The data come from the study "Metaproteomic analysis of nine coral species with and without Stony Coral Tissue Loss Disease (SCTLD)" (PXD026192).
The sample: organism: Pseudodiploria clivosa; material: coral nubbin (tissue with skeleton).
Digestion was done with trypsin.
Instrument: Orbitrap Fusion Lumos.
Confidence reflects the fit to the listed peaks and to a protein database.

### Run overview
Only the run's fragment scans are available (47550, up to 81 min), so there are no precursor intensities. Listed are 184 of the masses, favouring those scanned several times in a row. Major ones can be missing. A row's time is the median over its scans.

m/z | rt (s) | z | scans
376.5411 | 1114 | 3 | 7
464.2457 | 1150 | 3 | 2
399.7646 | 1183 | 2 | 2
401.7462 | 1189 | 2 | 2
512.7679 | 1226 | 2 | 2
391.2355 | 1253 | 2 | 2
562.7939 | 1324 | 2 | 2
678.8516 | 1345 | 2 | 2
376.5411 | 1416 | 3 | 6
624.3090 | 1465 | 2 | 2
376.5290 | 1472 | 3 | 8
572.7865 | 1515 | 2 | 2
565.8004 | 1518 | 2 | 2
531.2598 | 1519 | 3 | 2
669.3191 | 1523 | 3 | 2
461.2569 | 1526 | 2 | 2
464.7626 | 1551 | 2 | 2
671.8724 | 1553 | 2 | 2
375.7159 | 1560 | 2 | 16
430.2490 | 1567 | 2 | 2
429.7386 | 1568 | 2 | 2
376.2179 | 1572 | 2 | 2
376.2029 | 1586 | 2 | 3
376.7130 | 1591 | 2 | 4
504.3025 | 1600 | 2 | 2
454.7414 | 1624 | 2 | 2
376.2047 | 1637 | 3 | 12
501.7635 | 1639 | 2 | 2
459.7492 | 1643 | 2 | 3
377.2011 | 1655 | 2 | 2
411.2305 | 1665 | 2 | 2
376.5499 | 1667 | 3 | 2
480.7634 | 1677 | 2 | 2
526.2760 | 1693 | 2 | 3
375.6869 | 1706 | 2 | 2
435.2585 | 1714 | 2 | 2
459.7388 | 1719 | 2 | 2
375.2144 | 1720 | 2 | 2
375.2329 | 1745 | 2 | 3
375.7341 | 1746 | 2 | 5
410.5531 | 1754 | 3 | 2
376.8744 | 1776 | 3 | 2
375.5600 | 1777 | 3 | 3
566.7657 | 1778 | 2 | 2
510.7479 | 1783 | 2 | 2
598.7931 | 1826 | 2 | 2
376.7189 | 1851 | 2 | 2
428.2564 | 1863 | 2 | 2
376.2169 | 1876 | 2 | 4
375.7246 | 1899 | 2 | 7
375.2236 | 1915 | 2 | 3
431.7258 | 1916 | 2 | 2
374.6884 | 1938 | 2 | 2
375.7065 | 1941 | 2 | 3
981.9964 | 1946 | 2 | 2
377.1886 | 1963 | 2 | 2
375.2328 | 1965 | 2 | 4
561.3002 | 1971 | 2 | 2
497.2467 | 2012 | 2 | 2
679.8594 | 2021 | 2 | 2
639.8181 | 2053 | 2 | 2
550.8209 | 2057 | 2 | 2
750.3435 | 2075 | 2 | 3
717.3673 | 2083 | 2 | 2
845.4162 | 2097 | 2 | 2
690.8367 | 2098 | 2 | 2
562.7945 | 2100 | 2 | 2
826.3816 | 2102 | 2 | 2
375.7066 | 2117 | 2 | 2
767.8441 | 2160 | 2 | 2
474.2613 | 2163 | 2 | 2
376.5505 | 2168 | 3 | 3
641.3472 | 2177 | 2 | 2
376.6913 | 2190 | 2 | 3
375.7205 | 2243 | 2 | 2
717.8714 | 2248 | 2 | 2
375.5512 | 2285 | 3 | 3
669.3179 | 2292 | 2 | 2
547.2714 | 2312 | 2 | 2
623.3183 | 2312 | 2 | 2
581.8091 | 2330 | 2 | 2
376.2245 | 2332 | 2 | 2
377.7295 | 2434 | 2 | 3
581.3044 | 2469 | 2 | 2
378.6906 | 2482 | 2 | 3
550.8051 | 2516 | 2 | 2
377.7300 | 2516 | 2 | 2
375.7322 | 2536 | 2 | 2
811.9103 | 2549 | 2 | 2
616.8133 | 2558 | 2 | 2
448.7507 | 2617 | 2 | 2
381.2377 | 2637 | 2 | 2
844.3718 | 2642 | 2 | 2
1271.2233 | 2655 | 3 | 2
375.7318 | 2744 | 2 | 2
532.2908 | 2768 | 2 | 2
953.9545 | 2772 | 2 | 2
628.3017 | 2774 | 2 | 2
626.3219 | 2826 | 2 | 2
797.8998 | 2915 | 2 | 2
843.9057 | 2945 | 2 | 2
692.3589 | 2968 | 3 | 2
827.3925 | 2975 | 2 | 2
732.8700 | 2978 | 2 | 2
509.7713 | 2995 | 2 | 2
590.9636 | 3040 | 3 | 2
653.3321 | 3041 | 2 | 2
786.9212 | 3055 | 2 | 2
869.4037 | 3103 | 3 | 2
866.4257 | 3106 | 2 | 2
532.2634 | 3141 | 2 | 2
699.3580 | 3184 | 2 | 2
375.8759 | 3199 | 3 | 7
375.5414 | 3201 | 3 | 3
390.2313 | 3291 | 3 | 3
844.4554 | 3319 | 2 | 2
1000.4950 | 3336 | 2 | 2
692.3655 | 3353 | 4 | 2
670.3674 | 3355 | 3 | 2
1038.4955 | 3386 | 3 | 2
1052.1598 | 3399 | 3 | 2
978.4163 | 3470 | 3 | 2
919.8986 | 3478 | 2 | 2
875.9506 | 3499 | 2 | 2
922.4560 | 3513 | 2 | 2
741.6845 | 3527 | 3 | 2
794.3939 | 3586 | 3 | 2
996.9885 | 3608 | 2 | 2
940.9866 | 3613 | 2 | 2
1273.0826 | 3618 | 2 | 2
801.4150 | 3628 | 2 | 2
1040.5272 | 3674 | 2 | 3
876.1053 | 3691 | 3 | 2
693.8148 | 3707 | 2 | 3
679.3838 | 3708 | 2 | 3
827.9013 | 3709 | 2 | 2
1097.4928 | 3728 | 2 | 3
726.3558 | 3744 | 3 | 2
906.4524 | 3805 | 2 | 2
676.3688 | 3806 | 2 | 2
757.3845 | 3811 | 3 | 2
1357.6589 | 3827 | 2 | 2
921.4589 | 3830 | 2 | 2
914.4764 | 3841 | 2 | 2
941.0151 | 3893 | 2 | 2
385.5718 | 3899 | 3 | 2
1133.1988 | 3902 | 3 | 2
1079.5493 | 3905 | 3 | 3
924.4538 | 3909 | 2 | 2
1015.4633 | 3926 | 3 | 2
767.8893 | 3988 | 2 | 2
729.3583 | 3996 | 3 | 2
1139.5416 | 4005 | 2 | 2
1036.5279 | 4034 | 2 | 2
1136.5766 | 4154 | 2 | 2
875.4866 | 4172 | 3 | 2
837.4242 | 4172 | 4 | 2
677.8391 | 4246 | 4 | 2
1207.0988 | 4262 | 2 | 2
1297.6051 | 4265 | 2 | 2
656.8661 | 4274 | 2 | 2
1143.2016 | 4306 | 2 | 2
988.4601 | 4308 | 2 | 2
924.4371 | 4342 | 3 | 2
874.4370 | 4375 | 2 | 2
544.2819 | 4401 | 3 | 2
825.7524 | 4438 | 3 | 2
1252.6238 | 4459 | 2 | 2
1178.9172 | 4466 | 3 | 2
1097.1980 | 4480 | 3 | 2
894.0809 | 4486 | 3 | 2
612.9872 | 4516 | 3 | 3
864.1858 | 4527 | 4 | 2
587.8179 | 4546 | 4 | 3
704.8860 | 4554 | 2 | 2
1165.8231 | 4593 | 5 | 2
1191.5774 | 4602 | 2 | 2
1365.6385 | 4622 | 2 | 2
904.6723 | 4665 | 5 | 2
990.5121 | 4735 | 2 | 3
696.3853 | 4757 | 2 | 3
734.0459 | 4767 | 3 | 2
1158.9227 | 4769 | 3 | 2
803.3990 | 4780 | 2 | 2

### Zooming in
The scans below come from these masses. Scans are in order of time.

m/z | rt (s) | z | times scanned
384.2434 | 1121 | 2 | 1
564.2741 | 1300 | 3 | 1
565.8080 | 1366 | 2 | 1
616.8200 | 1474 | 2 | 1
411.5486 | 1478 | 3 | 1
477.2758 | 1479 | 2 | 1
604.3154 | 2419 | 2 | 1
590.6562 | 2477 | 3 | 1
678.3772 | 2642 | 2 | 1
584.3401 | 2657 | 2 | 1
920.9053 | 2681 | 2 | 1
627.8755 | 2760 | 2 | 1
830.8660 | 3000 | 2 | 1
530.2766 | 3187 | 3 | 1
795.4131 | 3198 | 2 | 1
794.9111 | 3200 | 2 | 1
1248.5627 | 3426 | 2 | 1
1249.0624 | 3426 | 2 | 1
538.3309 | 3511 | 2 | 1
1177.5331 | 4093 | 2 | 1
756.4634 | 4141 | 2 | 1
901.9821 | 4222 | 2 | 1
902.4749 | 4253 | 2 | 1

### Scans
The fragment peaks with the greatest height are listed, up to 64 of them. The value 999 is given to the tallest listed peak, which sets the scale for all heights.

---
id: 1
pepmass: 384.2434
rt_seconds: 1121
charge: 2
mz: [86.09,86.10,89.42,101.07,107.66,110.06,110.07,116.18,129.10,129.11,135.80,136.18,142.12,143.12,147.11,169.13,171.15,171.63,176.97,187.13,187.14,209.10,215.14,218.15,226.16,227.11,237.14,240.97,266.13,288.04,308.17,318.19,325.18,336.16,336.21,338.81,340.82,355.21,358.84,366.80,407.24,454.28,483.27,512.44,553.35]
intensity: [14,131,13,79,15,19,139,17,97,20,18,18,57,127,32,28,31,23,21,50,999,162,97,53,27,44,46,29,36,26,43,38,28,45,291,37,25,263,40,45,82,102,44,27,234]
Peptide: TIVVHAK (70%)
Peaks accounted for: 86.10 is imm L/I, 110.07 is imm H, 129.10 is y1-18, 147.11 is y1, 187.14 is a2, 209.10 is int(HA), 215.14 is b2, 218.15 is y2, 237.14 is int(VH), 308.17 is int(VHA), 336.21 is int(VVH), 355.21 is y3, 407.24 is int(VVHA), 454.28 is y4, 553.35 is y5

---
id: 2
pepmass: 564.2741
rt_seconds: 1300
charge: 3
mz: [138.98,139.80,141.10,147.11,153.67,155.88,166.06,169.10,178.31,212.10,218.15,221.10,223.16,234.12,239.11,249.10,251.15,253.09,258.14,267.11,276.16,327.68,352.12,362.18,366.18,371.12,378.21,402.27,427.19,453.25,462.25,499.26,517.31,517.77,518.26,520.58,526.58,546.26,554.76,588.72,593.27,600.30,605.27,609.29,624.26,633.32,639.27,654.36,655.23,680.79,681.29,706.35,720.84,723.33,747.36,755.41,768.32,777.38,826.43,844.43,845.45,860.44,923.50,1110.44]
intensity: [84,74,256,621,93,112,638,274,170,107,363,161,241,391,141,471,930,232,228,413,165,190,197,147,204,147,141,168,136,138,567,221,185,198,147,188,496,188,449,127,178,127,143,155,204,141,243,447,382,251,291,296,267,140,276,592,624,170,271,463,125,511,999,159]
Peptide: IHDGSEEPATHN(+0.98)ALAK (99%)
Peaks accounted for: 141.10 is int(PA-28), 147.11 is y1, 169.10 is int(PA), 212.10 is b4^2+, 218.15 is y2, 221.10 is int(TH-18), 223.16 is a2, 239.11 is int(TH), 251.15 is b2, 253.09 is int(HD), 327.68 is y6^2+, 366.18 is b3, 378.21 is y7^2+, 402.27 is y4, 453.25 is y9-18^2+, 462.25 is y9^2+, 517.77 is y10-18^2+, 518.26 is y10-17^2+, 526.58 is y15^3+, 593.27 is int(PATHN(+0.98)A), 639.27 is b6, 654.36 is y6, 680.79 is b13^2+, 681.29 is b13^2+ isotope, 720.84 is y14^2+, 755.41 is y7, 768.32 is b7, 826.43 is y8, 923.50 is y9

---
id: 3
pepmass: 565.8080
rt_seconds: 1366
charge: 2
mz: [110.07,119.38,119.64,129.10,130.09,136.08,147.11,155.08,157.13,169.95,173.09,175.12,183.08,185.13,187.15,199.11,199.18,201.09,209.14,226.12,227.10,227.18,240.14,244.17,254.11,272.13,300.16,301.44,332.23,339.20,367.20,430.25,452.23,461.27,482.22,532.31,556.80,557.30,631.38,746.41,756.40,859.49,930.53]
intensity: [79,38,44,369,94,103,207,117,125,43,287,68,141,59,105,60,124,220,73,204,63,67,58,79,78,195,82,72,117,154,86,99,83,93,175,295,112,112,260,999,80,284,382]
Peptide: EAAIN(+0.98)VAEGKK (99%)
Peaks accounted for: 129.10 is y1-18, 130.09 is y1-17, 147.11 is y1, 157.13 is int(AI-28), 173.09 is a2, 183.08 is b2-18, 185.13 is int(AI), 201.09 is b2, 254.11 is b3-18, 272.13 is b3, 300.16 is int(AIN(+0.98)), 332.23 is y3, 367.20 is b4-18, 430.25 is y8^2+, 461.27 is y4, 482.22 is b5-18, 532.31 is y5, 556.80 is precursor-18^2+, 557.30 is precursor-18^2+ isotope, 631.38 is y6, 746.41 is y7, 859.49 is y8, 930.53 is y9

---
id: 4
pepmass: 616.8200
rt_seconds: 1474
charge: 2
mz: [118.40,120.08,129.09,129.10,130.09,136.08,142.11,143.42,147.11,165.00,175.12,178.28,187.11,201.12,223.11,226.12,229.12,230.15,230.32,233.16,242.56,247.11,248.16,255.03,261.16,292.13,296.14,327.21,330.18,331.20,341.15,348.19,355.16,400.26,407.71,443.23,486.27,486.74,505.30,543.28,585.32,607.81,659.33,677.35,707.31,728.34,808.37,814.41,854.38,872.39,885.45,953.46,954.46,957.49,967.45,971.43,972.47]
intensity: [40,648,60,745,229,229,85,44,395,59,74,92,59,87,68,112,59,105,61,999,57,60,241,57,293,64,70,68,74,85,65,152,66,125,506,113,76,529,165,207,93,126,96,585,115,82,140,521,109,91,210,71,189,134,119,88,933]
Peptide: FISAHGDGSLTK (99%)
Peaks accounted for: 120.08 is imm F, 129.10 is y1-18, 130.09 is y1-17, 147.11 is y1, 201.12 is int(IS), 230.15 is y2-18, 233.16 is a2, 248.16 is y2, 261.16 is b2, 296.14 is int(SAH), 330.18 is b3-18, 348.19 is b3, 407.71 is y8^2+, 443.23 is y9^2+, 486.74 is y10^2+, 505.30 is y5, 543.28 is y11^2+, 607.81 is precursor-18^2+, 659.33 is y7-18, 677.35 is y7, 728.34 is b7, 814.41 is y8, 854.38 is b9-18, 872.39 is b9, 885.45 is y9, 954.46 is y10-18, 972.47 is y10

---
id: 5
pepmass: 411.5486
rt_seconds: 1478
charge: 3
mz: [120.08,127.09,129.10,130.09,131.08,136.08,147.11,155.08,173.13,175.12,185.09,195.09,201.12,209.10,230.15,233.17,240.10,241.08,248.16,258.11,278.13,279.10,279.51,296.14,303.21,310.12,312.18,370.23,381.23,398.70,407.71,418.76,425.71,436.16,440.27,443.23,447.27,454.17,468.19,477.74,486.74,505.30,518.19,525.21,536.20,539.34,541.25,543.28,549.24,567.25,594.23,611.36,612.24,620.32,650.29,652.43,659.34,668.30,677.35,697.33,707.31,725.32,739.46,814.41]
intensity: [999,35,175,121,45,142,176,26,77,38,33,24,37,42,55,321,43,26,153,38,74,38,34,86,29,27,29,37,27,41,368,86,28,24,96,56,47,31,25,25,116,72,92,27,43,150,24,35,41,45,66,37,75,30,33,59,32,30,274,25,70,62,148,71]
Same neutral mass as scan 4, in a different charge state and at about the same time. The peaks in common include scan 4's y2, y5, y7, y8, y8^2+, y9^2+, y10^2+ and y11^2+.
Peptide: FISAHGDGSLTK (99%)
Peaks accounted for: 120.08 is imm F, 129.10 is y1-18, 130.09 is y1-17, 147.11 is y1, 173.13 is int(IS-28), 195.09 is int(HG), 201.12 is int(IS), 209.10 is int(AH), 230.15 is y2-18, 233.17 is a2, 248.16 is y2, 278.13 is int(SAH-18), 296.14 is int(SAH), 310.12 is int(HGD), 398.70 is y8-18^2+, 407.71 is y8^2+, 443.23 is y9^2+, 477.74 is y10-18^2+, 486.74 is y10^2+, 505.30 is y5, 543.28 is y11^2+, 620.32 is y6, 659.34 is y7-18, 677.35 is y7, 814.41 is y8
Likely also present: QEYDESGPSIVHRK (4+), giving 258.11 is b2, 303.21 is y2, 440.27 is y3, 536.20 is b4, 539.34 is y4, 652.43 is y5, 739.46 is y6

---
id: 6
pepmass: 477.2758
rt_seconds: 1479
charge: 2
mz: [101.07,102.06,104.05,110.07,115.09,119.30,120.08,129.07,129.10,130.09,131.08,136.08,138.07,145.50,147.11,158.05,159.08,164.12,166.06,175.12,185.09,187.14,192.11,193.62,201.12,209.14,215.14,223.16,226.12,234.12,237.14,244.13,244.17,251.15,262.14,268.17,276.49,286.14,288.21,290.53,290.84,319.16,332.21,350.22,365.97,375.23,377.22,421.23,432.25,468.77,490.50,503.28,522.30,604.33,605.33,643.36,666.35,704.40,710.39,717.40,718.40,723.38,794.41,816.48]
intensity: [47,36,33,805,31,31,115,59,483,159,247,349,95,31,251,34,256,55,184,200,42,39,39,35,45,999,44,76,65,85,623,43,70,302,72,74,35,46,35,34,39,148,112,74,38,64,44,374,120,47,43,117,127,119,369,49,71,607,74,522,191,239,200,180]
Peptide: HVLTALGN(+0.98)K (98%)
Peaks accounted for: 110.07 is imm H, 129.10 is y1-18, 130.09 is y1-17, 147.11 is y1, 187.14 is int(LT-28), 209.14 is a2, 215.14 is int(LT), 237.14 is b2, 244.13 is y2-18, 262.14 is y2, 286.14 is int(LGN(+0.98)), 319.16 is y3, 332.21 is b3-18, 350.22 is b3, 432.25 is y4, 503.28 is y5, 522.30 is b5, 604.33 is y6, 717.40 is y7, 816.48 is y8

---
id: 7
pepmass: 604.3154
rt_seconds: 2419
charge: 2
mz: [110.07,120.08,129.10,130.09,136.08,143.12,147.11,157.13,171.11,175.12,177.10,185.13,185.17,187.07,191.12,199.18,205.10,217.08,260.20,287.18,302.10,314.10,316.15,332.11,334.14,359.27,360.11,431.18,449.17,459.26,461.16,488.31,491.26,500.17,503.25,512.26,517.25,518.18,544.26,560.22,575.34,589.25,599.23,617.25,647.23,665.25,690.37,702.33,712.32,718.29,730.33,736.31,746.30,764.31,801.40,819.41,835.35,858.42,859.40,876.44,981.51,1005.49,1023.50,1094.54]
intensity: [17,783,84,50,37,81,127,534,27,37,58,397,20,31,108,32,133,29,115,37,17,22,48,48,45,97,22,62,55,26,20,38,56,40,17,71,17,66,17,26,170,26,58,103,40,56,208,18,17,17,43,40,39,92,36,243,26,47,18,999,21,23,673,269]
Peptide: LAFGEDSDIIK (99%)
Peaks accounted for: 120.08 is imm F, 129.10 is y1-18, 130.09 is y1-17, 147.11 is y1, 157.13 is a2, 177.10 is int(FG-28), 185.13 is b2, 187.07 is int(GE), 205.10 is int(FG), 260.20 is y2, 302.10 is int(GED), 314.10 is int(EDS-18), 316.15 is int(SDI), 332.11 is int(EDS), 334.14 is int(FGE), 431.18 is int(DSDI), 449.17 is int(FGED), 488.31 is y4, 503.25 is y9-18^2+, 512.26 is y9^2+, 575.34 is y5, 690.37 is y6, 801.40 is y7-18, 819.41 is y7, 835.35 is b8, 858.42 is y8-18, 859.40 is y8-17, 876.44 is y8, 1005.49 is y9-18, 1023.50 is y9, 1094.54 is y10

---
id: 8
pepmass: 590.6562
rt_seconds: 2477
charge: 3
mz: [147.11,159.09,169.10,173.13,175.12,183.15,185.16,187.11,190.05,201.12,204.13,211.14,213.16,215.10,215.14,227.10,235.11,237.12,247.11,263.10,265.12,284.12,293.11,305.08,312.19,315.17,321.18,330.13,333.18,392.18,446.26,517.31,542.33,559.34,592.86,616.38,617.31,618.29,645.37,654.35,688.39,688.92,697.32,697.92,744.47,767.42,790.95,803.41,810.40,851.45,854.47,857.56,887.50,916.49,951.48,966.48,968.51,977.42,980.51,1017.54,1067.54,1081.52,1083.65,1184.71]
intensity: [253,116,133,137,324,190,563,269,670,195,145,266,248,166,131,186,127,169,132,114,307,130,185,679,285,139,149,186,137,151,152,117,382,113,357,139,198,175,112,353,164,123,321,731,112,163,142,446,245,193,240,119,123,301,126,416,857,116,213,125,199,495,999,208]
Peptide: (+42.01)-M(+15.99)DAPLTPELKAELKR (99%)
Peaks accounted for: 175.12 is y1, 190.05 is b1, 284.12 is int(DAP), 305.08 is b2, 312.19 is int(PLT), 542.33 is y9^2+, 592.86 is y10^2+, 616.38 is y5, 688.92 is y12-18^2+, 697.92 is y12^2+, 744.47 is y6, 790.95 is y14^2+, 857.56 is y7, 1083.65 is y9, 1184.71 is y10

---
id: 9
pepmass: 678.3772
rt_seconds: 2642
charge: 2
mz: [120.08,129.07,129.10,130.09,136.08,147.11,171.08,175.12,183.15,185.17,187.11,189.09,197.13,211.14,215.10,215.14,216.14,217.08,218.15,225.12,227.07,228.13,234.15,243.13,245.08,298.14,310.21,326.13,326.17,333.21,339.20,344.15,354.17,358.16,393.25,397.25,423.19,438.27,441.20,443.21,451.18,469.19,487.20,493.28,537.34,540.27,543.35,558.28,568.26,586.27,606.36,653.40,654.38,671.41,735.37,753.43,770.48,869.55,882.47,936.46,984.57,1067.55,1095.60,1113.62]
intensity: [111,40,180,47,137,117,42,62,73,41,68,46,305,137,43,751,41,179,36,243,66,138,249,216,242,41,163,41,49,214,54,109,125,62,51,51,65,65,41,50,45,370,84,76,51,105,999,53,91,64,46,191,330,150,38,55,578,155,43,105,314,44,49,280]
Peptide: ELEDVVQPIVSK (99%)
Peaks accounted for: 129.10 is y1-18, 130.09 is y1-17, 147.11 is y1, 183.15 is int(PI-28), 187.11 is int(VS), 211.14 is int(PI), 215.10 is int(DV), 215.14 is a2, 217.08 is int(ED-28), 225.12 is b2-18, 227.07 is int(ED-18), 228.13 is int(VQ), 234.15 is y2, 243.13 is b2, 245.08 is int(ED), 310.21 is int(PIV), 326.13 is int(EDV-18), 333.21 is y3, 339.20 is int(QPI), 344.15 is int(EDV), 354.17 is b3-18, 358.16 is int(LED), 397.25 is int(PIVS), 438.27 is int(VQPI), 443.21 is int(EDVV), 469.19 is b4-18, 487.20 is b4, 543.35 is y5, 558.28 is a5, 568.26 is b5-18, 586.27 is b5, 653.40 is y6-18, 654.38 is y6-17, 671.41 is y6, 770.48 is y7, 869.55 is y8, 984.57 is y9, 1095.60 is y10-18, 1113.62 is y10

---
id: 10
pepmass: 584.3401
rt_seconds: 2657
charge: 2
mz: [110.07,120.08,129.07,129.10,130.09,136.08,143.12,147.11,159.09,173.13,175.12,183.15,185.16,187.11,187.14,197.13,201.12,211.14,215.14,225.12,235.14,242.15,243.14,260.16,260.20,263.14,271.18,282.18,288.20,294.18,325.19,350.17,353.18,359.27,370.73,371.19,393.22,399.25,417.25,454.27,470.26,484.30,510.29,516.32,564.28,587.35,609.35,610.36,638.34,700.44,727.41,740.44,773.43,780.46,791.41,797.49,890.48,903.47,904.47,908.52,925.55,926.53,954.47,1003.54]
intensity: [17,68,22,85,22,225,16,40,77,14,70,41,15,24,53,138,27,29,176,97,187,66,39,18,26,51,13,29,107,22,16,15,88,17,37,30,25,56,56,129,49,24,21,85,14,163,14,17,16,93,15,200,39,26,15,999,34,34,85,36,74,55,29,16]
Peptide: no reliable match

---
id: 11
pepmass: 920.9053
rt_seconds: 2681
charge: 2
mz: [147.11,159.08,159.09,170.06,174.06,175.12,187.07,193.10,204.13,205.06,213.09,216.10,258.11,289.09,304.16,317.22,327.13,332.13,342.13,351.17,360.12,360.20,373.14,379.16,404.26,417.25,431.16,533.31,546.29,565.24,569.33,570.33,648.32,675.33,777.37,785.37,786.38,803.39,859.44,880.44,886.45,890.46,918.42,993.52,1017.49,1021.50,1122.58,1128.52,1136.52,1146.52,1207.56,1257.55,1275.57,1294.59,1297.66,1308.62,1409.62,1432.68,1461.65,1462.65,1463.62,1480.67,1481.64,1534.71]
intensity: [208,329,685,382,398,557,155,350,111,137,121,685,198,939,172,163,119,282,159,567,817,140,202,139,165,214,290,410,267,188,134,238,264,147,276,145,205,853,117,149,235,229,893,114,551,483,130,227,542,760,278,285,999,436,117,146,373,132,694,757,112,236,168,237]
Peptide: M(+15.99)PDGFDRSDADAEELR with an M+1 precursor (55%)
Peaks accounted for: 175.12 is y1, 258.11 is int(ADA), 332.13 is a3, 360.12 is b3, 373.14 is int(DADA), 417.25 is y3, 546.29 is y4, 785.37 is y7-18, 786.38 is y7-18 isotope, 803.39 is y7, 918.42 is y8, 1462.65 is y13-18, 1480.67 is y13

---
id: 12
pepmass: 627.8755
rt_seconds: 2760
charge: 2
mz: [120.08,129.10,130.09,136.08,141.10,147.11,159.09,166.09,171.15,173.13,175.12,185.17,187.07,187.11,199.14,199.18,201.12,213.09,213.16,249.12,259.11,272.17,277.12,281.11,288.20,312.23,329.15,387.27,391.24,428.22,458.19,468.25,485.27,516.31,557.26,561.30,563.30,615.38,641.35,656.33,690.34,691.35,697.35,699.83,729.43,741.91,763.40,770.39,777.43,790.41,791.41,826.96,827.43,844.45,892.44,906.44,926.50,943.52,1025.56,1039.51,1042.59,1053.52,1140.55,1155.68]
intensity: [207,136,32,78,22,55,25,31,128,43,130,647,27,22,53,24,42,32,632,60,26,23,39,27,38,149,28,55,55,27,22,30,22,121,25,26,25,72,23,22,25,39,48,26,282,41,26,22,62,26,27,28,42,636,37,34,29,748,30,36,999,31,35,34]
Peptide: VIVVDNVEVIR (99%)
Peaks accounted for: 171.15 is int(VV-28), 175.12 is y1, 185.17 is a2, 199.14 is int(VV), 213.16 is b2, 288.20 is y2, 312.23 is b3, 329.15 is int(VDN), 387.27 is y3, 428.22 is int(VVDN), 458.19 is int(DNVE), 516.31 is y4, 615.38 is y5, 729.43 is y6, 827.43 is y7-17, 844.45 is y7, 926.50 is y8-17, 943.52 is y8, 1025.56 is y9-17, 1042.59 is y9, 1155.68 is y10

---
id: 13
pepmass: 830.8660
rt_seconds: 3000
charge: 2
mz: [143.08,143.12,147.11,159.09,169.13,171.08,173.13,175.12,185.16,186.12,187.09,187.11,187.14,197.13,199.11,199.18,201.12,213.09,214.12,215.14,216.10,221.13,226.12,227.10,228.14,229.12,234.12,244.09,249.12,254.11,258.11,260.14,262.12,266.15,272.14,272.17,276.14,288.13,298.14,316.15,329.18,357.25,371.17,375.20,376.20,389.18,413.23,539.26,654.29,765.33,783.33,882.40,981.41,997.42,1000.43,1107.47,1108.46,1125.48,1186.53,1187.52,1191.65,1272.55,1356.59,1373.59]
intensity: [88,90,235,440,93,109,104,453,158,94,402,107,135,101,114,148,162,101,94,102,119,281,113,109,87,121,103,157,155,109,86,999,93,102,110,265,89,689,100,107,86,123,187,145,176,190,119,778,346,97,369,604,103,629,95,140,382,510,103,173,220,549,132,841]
Peptide: TWTFQDVEDYSNR (99%)
Peaks accounted for: 159.09 is imm W, 175.12 is y1, 201.12 is int(VE-28), 216.10 is int(QD-28), 221.13 is int(TF-28), 229.12 is int(VE), 244.09 is int(QD), 249.12 is int(TF), 260.14 is a2, 272.14 is y2-17, 276.14 is int(FQ), 288.13 is b2, 371.17 is b3-18, 376.20 is y3, 389.18 is b3, 539.26 is y4, 654.29 is y5, 783.33 is y6, 882.40 is y7, 997.42 is y8, 1107.47 is y9-18, 1108.46 is y9-17, 1125.48 is y9, 1272.55 is y10, 1373.59 is y11

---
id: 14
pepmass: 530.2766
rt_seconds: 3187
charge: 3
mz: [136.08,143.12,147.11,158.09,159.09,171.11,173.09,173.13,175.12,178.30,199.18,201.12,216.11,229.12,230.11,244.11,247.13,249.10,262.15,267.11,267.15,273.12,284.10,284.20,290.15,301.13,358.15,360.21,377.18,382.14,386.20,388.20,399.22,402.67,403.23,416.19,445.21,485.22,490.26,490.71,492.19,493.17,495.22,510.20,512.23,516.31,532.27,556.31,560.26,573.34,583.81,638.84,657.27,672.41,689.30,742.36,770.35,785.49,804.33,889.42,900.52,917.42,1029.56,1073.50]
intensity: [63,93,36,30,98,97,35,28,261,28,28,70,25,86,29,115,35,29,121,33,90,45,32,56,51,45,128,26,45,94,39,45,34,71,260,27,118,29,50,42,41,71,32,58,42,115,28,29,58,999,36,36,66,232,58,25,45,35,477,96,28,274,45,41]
Peptide: FFQHEDIVGLLDR (99%)
Peaks accounted for: 143.12 is int(GL-28), 158.09 is y1-17, 171.11 is int(GL), 175.12 is y1, 201.12 is int(DI-28), 229.12 is int(DI), 249.10 is int(HE-18), 267.11 is int(HE), 267.15 is a2, 273.12 is y2-17, 284.20 is int(GLL), 290.15 is y2, 382.14 is int(HED), 386.20 is y3-17, 399.22 is int(GLLD), 402.67 is b6^2+, 403.23 is y3, 495.22 is int(HEDI), 510.20 is int(QHED), 516.31 is y4, 532.27 is a4, 556.31 is y5-17, 560.26 is b4, 573.34 is y5, 583.81 is y10^2+, 638.84 is y11-18^2+, 672.41 is y6, 689.30 is b5, 785.49 is y7, 804.33 is b6, 889.42 is a7, 900.52 is y8, 917.42 is b7, 1029.56 is y9, 1073.50 is b9

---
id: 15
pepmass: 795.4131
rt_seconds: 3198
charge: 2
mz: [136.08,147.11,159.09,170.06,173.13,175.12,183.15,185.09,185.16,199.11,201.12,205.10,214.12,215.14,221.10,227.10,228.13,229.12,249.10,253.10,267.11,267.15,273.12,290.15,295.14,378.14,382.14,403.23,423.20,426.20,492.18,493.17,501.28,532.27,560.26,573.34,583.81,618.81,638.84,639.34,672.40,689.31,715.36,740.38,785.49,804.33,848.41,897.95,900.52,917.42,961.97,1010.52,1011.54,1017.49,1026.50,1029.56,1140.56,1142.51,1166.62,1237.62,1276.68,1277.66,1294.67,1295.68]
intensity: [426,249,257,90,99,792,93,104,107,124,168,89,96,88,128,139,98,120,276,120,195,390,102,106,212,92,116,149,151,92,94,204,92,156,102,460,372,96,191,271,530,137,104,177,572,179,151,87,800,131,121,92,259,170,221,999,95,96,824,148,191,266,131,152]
Peptide: FFQHEDIVGLLDR with an M+1 precursor (99%)
Peaks accounted for: 175.12 is y1, 201.12 is int(DI-28), 229.12 is int(DI), 249.10 is int(HE-18), 267.11 is int(HE), 267.15 is a2, 273.12 is y2-17, 290.15 is y2, 295.14 is b2, 382.14 is int(HED), 403.23 is y3, 423.20 is b3, 532.27 is a4, 560.26 is b4, 573.34 is y5, 583.81 is y10^2+, 638.84 is y11-18^2+, 639.34 is y11-17^2+, 672.40 is y6, 689.31 is b5, 785.49 is y7, 804.33 is b6, 900.52 is y8, 917.42 is b7, 1011.54 is y9-18, 1029.56 is y9, 1166.62 is y10, 1276.68 is y11-18, 1277.66 is y11-17, 1294.67 is y11, 1295.68 is y11 isotope

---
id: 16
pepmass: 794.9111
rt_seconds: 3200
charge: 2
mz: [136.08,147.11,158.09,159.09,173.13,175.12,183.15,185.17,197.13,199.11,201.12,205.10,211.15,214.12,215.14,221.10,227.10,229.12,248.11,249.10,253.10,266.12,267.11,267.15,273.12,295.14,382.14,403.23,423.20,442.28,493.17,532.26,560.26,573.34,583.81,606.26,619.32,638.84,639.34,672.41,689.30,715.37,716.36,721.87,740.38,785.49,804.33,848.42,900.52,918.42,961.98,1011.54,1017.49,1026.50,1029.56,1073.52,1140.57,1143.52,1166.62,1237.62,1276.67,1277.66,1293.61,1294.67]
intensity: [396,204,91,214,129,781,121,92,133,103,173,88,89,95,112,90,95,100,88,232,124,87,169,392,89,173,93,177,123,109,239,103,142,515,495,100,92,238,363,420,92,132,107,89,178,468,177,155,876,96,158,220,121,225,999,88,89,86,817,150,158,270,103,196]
The same neutral mass as scan 14, at another charge and at about the same time. Recurring here: scan 14's y1, y3, y5, y6, y7, y8, y9 and y10^2+.
Peptide: FFQHEDIVGLLDR (99%)
Peaks accounted for: 158.09 is y1-17, 175.12 is y1, 201.12 is int(DI-28), 229.12 is int(DI), 249.10 is int(HE-18), 266.12 is int(QH), 267.11 is int(HE), 267.15 is a2, 273.12 is y2-17, 295.14 is b2, 382.14 is int(HED), 403.23 is y3, 423.20 is b3, 560.26 is b4, 573.34 is y5, 583.81 is y10^2+, 638.84 is y11-18^2+, 639.34 is y11-17^2+, 672.41 is y6, 689.30 is b5, 785.49 is y7, 804.33 is b6, 900.52 is y8, 1029.56 is y9, 1166.62 is y10, 1276.67 is y11-18, 1277.66 is y11-17, 1294.67 is y11

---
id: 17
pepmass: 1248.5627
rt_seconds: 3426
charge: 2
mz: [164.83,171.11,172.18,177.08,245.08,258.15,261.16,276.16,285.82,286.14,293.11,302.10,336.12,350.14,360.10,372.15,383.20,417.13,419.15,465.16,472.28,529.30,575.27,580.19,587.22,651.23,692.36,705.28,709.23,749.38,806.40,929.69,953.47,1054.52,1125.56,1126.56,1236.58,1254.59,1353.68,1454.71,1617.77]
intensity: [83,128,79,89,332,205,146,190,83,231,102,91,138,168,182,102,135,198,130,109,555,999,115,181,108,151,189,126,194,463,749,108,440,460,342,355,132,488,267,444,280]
Peptide: AVDEDGYEYTVEATFGGYGPVEK (99%)
Peaks accounted for: 171.11 is b2, 245.08 is int(DE), 258.15 is a3, 276.16 is y2, 286.14 is b3, 293.11 is int(YE), 350.14 is int(GYE), 360.10 is int(DED), 417.13 is int(DEDG), 465.16 is int(EDGY), 472.28 is y4, 529.30 is y5, 587.22 is b6, 692.36 is y6, 749.38 is y7, 806.40 is y8, 953.47 is y9, 1054.52 is y10, 1125.56 is y11, 1126.56 is y11 isotope, 1236.58 is y12-18, 1254.59 is y12, 1353.68 is y13, 1454.71 is y14, 1617.77 is y15

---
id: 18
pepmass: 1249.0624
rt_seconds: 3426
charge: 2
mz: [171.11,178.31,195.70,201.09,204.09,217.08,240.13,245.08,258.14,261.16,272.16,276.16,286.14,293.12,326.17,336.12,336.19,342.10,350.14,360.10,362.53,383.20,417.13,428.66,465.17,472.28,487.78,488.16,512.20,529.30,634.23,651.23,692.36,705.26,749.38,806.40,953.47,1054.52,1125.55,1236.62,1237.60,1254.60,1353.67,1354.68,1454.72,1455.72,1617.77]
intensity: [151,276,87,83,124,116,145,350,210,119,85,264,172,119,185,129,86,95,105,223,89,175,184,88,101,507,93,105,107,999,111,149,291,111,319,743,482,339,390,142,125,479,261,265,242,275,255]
Peptide: AVDEDGYEYTVEATFGGYGPVEK with an M+1 precursor (99%)
Peaks accounted for: 171.11 is b2, 201.09 is int(EA), 217.08 is int(DE-28), 245.08 is int(DE), 258.14 is a3, 276.16 is y2, 286.14 is b3, 326.17 is int(PVE), 336.12 is int(DGY), 342.10 is int(DED-18), 360.10 is int(DED), 383.20 is int(GPVE), 417.13 is int(DEDG), 472.28 is y4, 512.20 is b5-18, 529.30 is y5, 692.36 is y6, 749.38 is y7, 806.40 is y8, 953.47 is y9, 1054.52 is y10, 1125.55 is y11, 1254.60 is y12, 1353.67 is y13, 1354.68 is y13 isotope, 1454.72 is y14, 1455.72 is y14 isotope, 1617.77 is y15

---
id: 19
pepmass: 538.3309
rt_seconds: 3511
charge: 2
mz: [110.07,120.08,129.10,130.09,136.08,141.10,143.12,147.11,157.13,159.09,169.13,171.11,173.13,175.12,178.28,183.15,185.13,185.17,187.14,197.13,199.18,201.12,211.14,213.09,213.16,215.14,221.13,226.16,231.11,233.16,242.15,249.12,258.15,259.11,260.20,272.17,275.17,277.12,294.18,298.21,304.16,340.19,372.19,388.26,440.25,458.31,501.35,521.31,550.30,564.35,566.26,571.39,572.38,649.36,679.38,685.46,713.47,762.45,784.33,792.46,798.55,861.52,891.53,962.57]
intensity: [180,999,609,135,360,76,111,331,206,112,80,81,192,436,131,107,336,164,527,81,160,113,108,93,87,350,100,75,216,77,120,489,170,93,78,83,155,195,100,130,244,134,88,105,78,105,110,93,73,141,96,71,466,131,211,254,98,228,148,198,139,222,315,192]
Peptide: EFLIALLQK with an M+1 precursor (99%)
Peaks accounted for: 120.08 is imm F, 129.10 is y1-18, 130.09 is y1-17, 147.11 is y1, 249.12 is a2, 258.15 is y2-17, 259.11 is b2-18, 275.17 is y2, 277.12 is b2, 298.21 is int(LIA), 372.19 is b3-18, 388.26 is y3, 501.35 is y4, 572.38 is y5, 685.46 is y6, 798.55 is y7

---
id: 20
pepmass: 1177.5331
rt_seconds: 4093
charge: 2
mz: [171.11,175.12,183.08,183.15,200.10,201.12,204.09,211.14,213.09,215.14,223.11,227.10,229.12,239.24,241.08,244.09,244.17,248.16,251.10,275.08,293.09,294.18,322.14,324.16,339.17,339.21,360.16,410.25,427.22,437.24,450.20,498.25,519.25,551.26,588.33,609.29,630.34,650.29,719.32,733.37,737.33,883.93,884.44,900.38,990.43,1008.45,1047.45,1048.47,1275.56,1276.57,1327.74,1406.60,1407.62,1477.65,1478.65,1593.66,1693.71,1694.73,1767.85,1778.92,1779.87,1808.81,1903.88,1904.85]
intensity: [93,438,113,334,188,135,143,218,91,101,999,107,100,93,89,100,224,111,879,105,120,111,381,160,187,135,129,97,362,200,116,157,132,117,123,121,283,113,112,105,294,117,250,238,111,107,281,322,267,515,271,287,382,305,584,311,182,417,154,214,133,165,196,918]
Peptide: SYAQPLTDAMVEFYSMSQER with an M+1 precursor (99%)
Peaks accounted for: 175.12 is y1, 223.11 is a2, 251.10 is b2, 322.14 is b3, 360.16 is int(MVE), 450.20 is b4, 519.25 is y4, 650.29 is y5, 719.32 is y6-18, 737.33 is y6, 900.38 is y7, 1047.45 is y8, 1275.56 is y10, 1276.57 is y10 isotope, 1406.60 is y11, 1477.65 is y12, 1478.65 is y12 isotope, 1693.71 is y14, 1903.88 is y16

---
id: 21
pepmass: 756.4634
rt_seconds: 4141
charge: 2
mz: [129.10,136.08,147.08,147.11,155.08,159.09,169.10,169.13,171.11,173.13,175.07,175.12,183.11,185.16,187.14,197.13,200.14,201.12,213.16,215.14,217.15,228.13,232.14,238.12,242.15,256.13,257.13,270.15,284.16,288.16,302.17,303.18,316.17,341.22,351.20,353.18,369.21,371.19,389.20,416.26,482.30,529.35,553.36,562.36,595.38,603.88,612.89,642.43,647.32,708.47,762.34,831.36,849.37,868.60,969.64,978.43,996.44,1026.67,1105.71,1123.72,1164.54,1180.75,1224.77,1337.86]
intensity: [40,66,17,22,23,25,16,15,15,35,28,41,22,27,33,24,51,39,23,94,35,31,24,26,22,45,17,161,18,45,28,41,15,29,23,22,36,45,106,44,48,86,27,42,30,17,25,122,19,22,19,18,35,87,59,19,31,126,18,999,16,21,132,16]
Peptide: unidentified

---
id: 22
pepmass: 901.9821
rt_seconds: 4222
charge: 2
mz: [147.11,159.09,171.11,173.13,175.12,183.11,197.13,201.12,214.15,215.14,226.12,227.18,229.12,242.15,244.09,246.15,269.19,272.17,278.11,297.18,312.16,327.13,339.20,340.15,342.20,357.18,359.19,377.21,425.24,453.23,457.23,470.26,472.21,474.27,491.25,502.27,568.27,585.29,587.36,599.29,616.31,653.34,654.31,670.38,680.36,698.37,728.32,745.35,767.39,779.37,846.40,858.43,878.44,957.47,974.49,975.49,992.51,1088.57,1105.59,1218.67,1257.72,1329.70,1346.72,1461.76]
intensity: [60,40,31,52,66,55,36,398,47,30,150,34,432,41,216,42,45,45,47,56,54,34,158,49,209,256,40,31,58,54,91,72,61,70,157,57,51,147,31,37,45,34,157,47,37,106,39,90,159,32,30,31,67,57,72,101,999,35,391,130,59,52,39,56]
Peptide: DLLDQILPQLYNETK (99%)
Peaks accounted for: 147.11 is y1, 201.12 is a2, 214.15 is int(QI-28), 226.12 is int(PQ), 227.18 is int(LL), 229.12 is b2, 242.15 is int(QI), 244.09 is int(DQ), 278.11 is int(YN), 339.20 is int(LPQ), 342.20 is b3, 357.18 is int(LDQ), 359.19 is y3-18, 377.21 is y3, 457.23 is b4, 470.26 is int(LLDQ), 491.25 is y4, 502.27 is int(PQLY), 585.29 is b5, 616.31 is int(PQLYN), 654.31 is y5, 670.38 is a6, 680.36 is b6-18, 698.37 is b6, 745.35 is int(PQLYNE), 767.39 is y6, 878.44 is y7-17, 974.49 is y8-18, 975.49 is y8-17, 992.51 is y8, 1088.57 is y9-17, 1105.59 is y9, 1218.67 is y10, 1329.70 is y11-17, 1346.72 is y11, 1461.76 is y12

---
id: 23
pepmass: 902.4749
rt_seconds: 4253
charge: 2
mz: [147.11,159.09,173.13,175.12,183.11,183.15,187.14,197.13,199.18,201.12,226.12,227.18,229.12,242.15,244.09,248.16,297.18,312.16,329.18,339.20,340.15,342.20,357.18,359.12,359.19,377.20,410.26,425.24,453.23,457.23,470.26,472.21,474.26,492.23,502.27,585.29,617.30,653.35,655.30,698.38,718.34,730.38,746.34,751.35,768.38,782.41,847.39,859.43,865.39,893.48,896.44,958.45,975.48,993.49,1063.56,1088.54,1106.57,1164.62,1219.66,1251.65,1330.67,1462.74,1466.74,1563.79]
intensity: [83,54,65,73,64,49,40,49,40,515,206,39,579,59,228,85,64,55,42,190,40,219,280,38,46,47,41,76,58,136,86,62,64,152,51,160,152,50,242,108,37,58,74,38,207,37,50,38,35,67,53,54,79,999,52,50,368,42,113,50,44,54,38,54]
Relative to scan 22, the neutral mass is about 0.99 Da heavier. Recurring here: scan 22's b2, b3, b4, b5, b6, y1 and y3. Moved by the same mass: scan 22's y4 to 492.23, y5 to 655.30, y6 to 768.38, y8 to 993.49, y9 to 1106.57.
Peptide: DLLDQILPQLYN(+0.98)ETK (99%)
Peaks accounted for: 147.11 is y1, 199.18 is int(LL-28), 201.12 is a2, 226.12 is int(PQ), 227.18 is int(LL), 229.12 is b2, 242.15 is int(QI), 244.09 is int(DQ), 248.16 is y2, 339.20 is int(LPQ), 342.20 is b3, 357.18 is int(LDQ), 359.19 is y3-18, 377.20 is y3, 457.23 is b4, 470.26 is int(LLDQ), 492.23 is y4, 502.27 is int(PQLY), 585.29 is b5, 617.30 is int(PQLYN(+0.98)), 655.30 is y5, 698.38 is b6, 746.34 is int(PQLYN(+0.98)E), 751.35 is y6-17, 768.38 is y6, 893.48 is precursor-18^2+, 896.44 is y7, 975.48 is y8-18, 993.49 is y8, 1106.57 is y9, 1219.66 is y10, 1462.74 is y12

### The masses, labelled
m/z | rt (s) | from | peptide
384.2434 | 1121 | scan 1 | TIVVHAK (uncertain)
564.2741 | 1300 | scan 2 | IHDGSEEPATHN(+0.98)ALAK
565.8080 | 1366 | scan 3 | EAAIN(+0.98)VAEGKK
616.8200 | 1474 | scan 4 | FISAHGDGSLTK
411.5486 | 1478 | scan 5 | FISAHGDGSLTK
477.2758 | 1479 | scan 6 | HVLTALGN(+0.98)K
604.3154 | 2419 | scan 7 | LAFGEDSDIIK
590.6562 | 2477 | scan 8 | (+42.01)-M(+15.99)DAPLTPELKAELKR
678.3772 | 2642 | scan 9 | ELEDVVQPIVSK
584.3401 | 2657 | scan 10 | unassigned
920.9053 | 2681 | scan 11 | M(+15.99)PDGFDRSDADAEELR with an M+1 precursor (uncertain)
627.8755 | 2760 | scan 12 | VIVVDNVEVIR
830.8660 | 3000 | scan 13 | TWTFQDVEDYSNR
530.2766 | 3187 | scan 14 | FFQHEDIVGLLDR
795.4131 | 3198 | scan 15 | FFQHEDIVGLLDR with an M+1 precursor
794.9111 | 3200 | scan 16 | FFQHEDIVGLLDR
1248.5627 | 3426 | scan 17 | AVDEDGYEYTVEATFGGYGPVEK
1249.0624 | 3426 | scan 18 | AVDEDGYEYTVEATFGGYGPVEK with an M+1 precursor
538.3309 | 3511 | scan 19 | EFLIALLQK with an M+1 precursor
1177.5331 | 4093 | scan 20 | SYAQPLTDAMVEFYSMSQER with an M+1 precursor
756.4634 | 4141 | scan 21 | unassigned
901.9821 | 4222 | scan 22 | DLLDQILPQLYNETK
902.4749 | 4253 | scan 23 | DLLDQILPQLYN(+0.98)ETK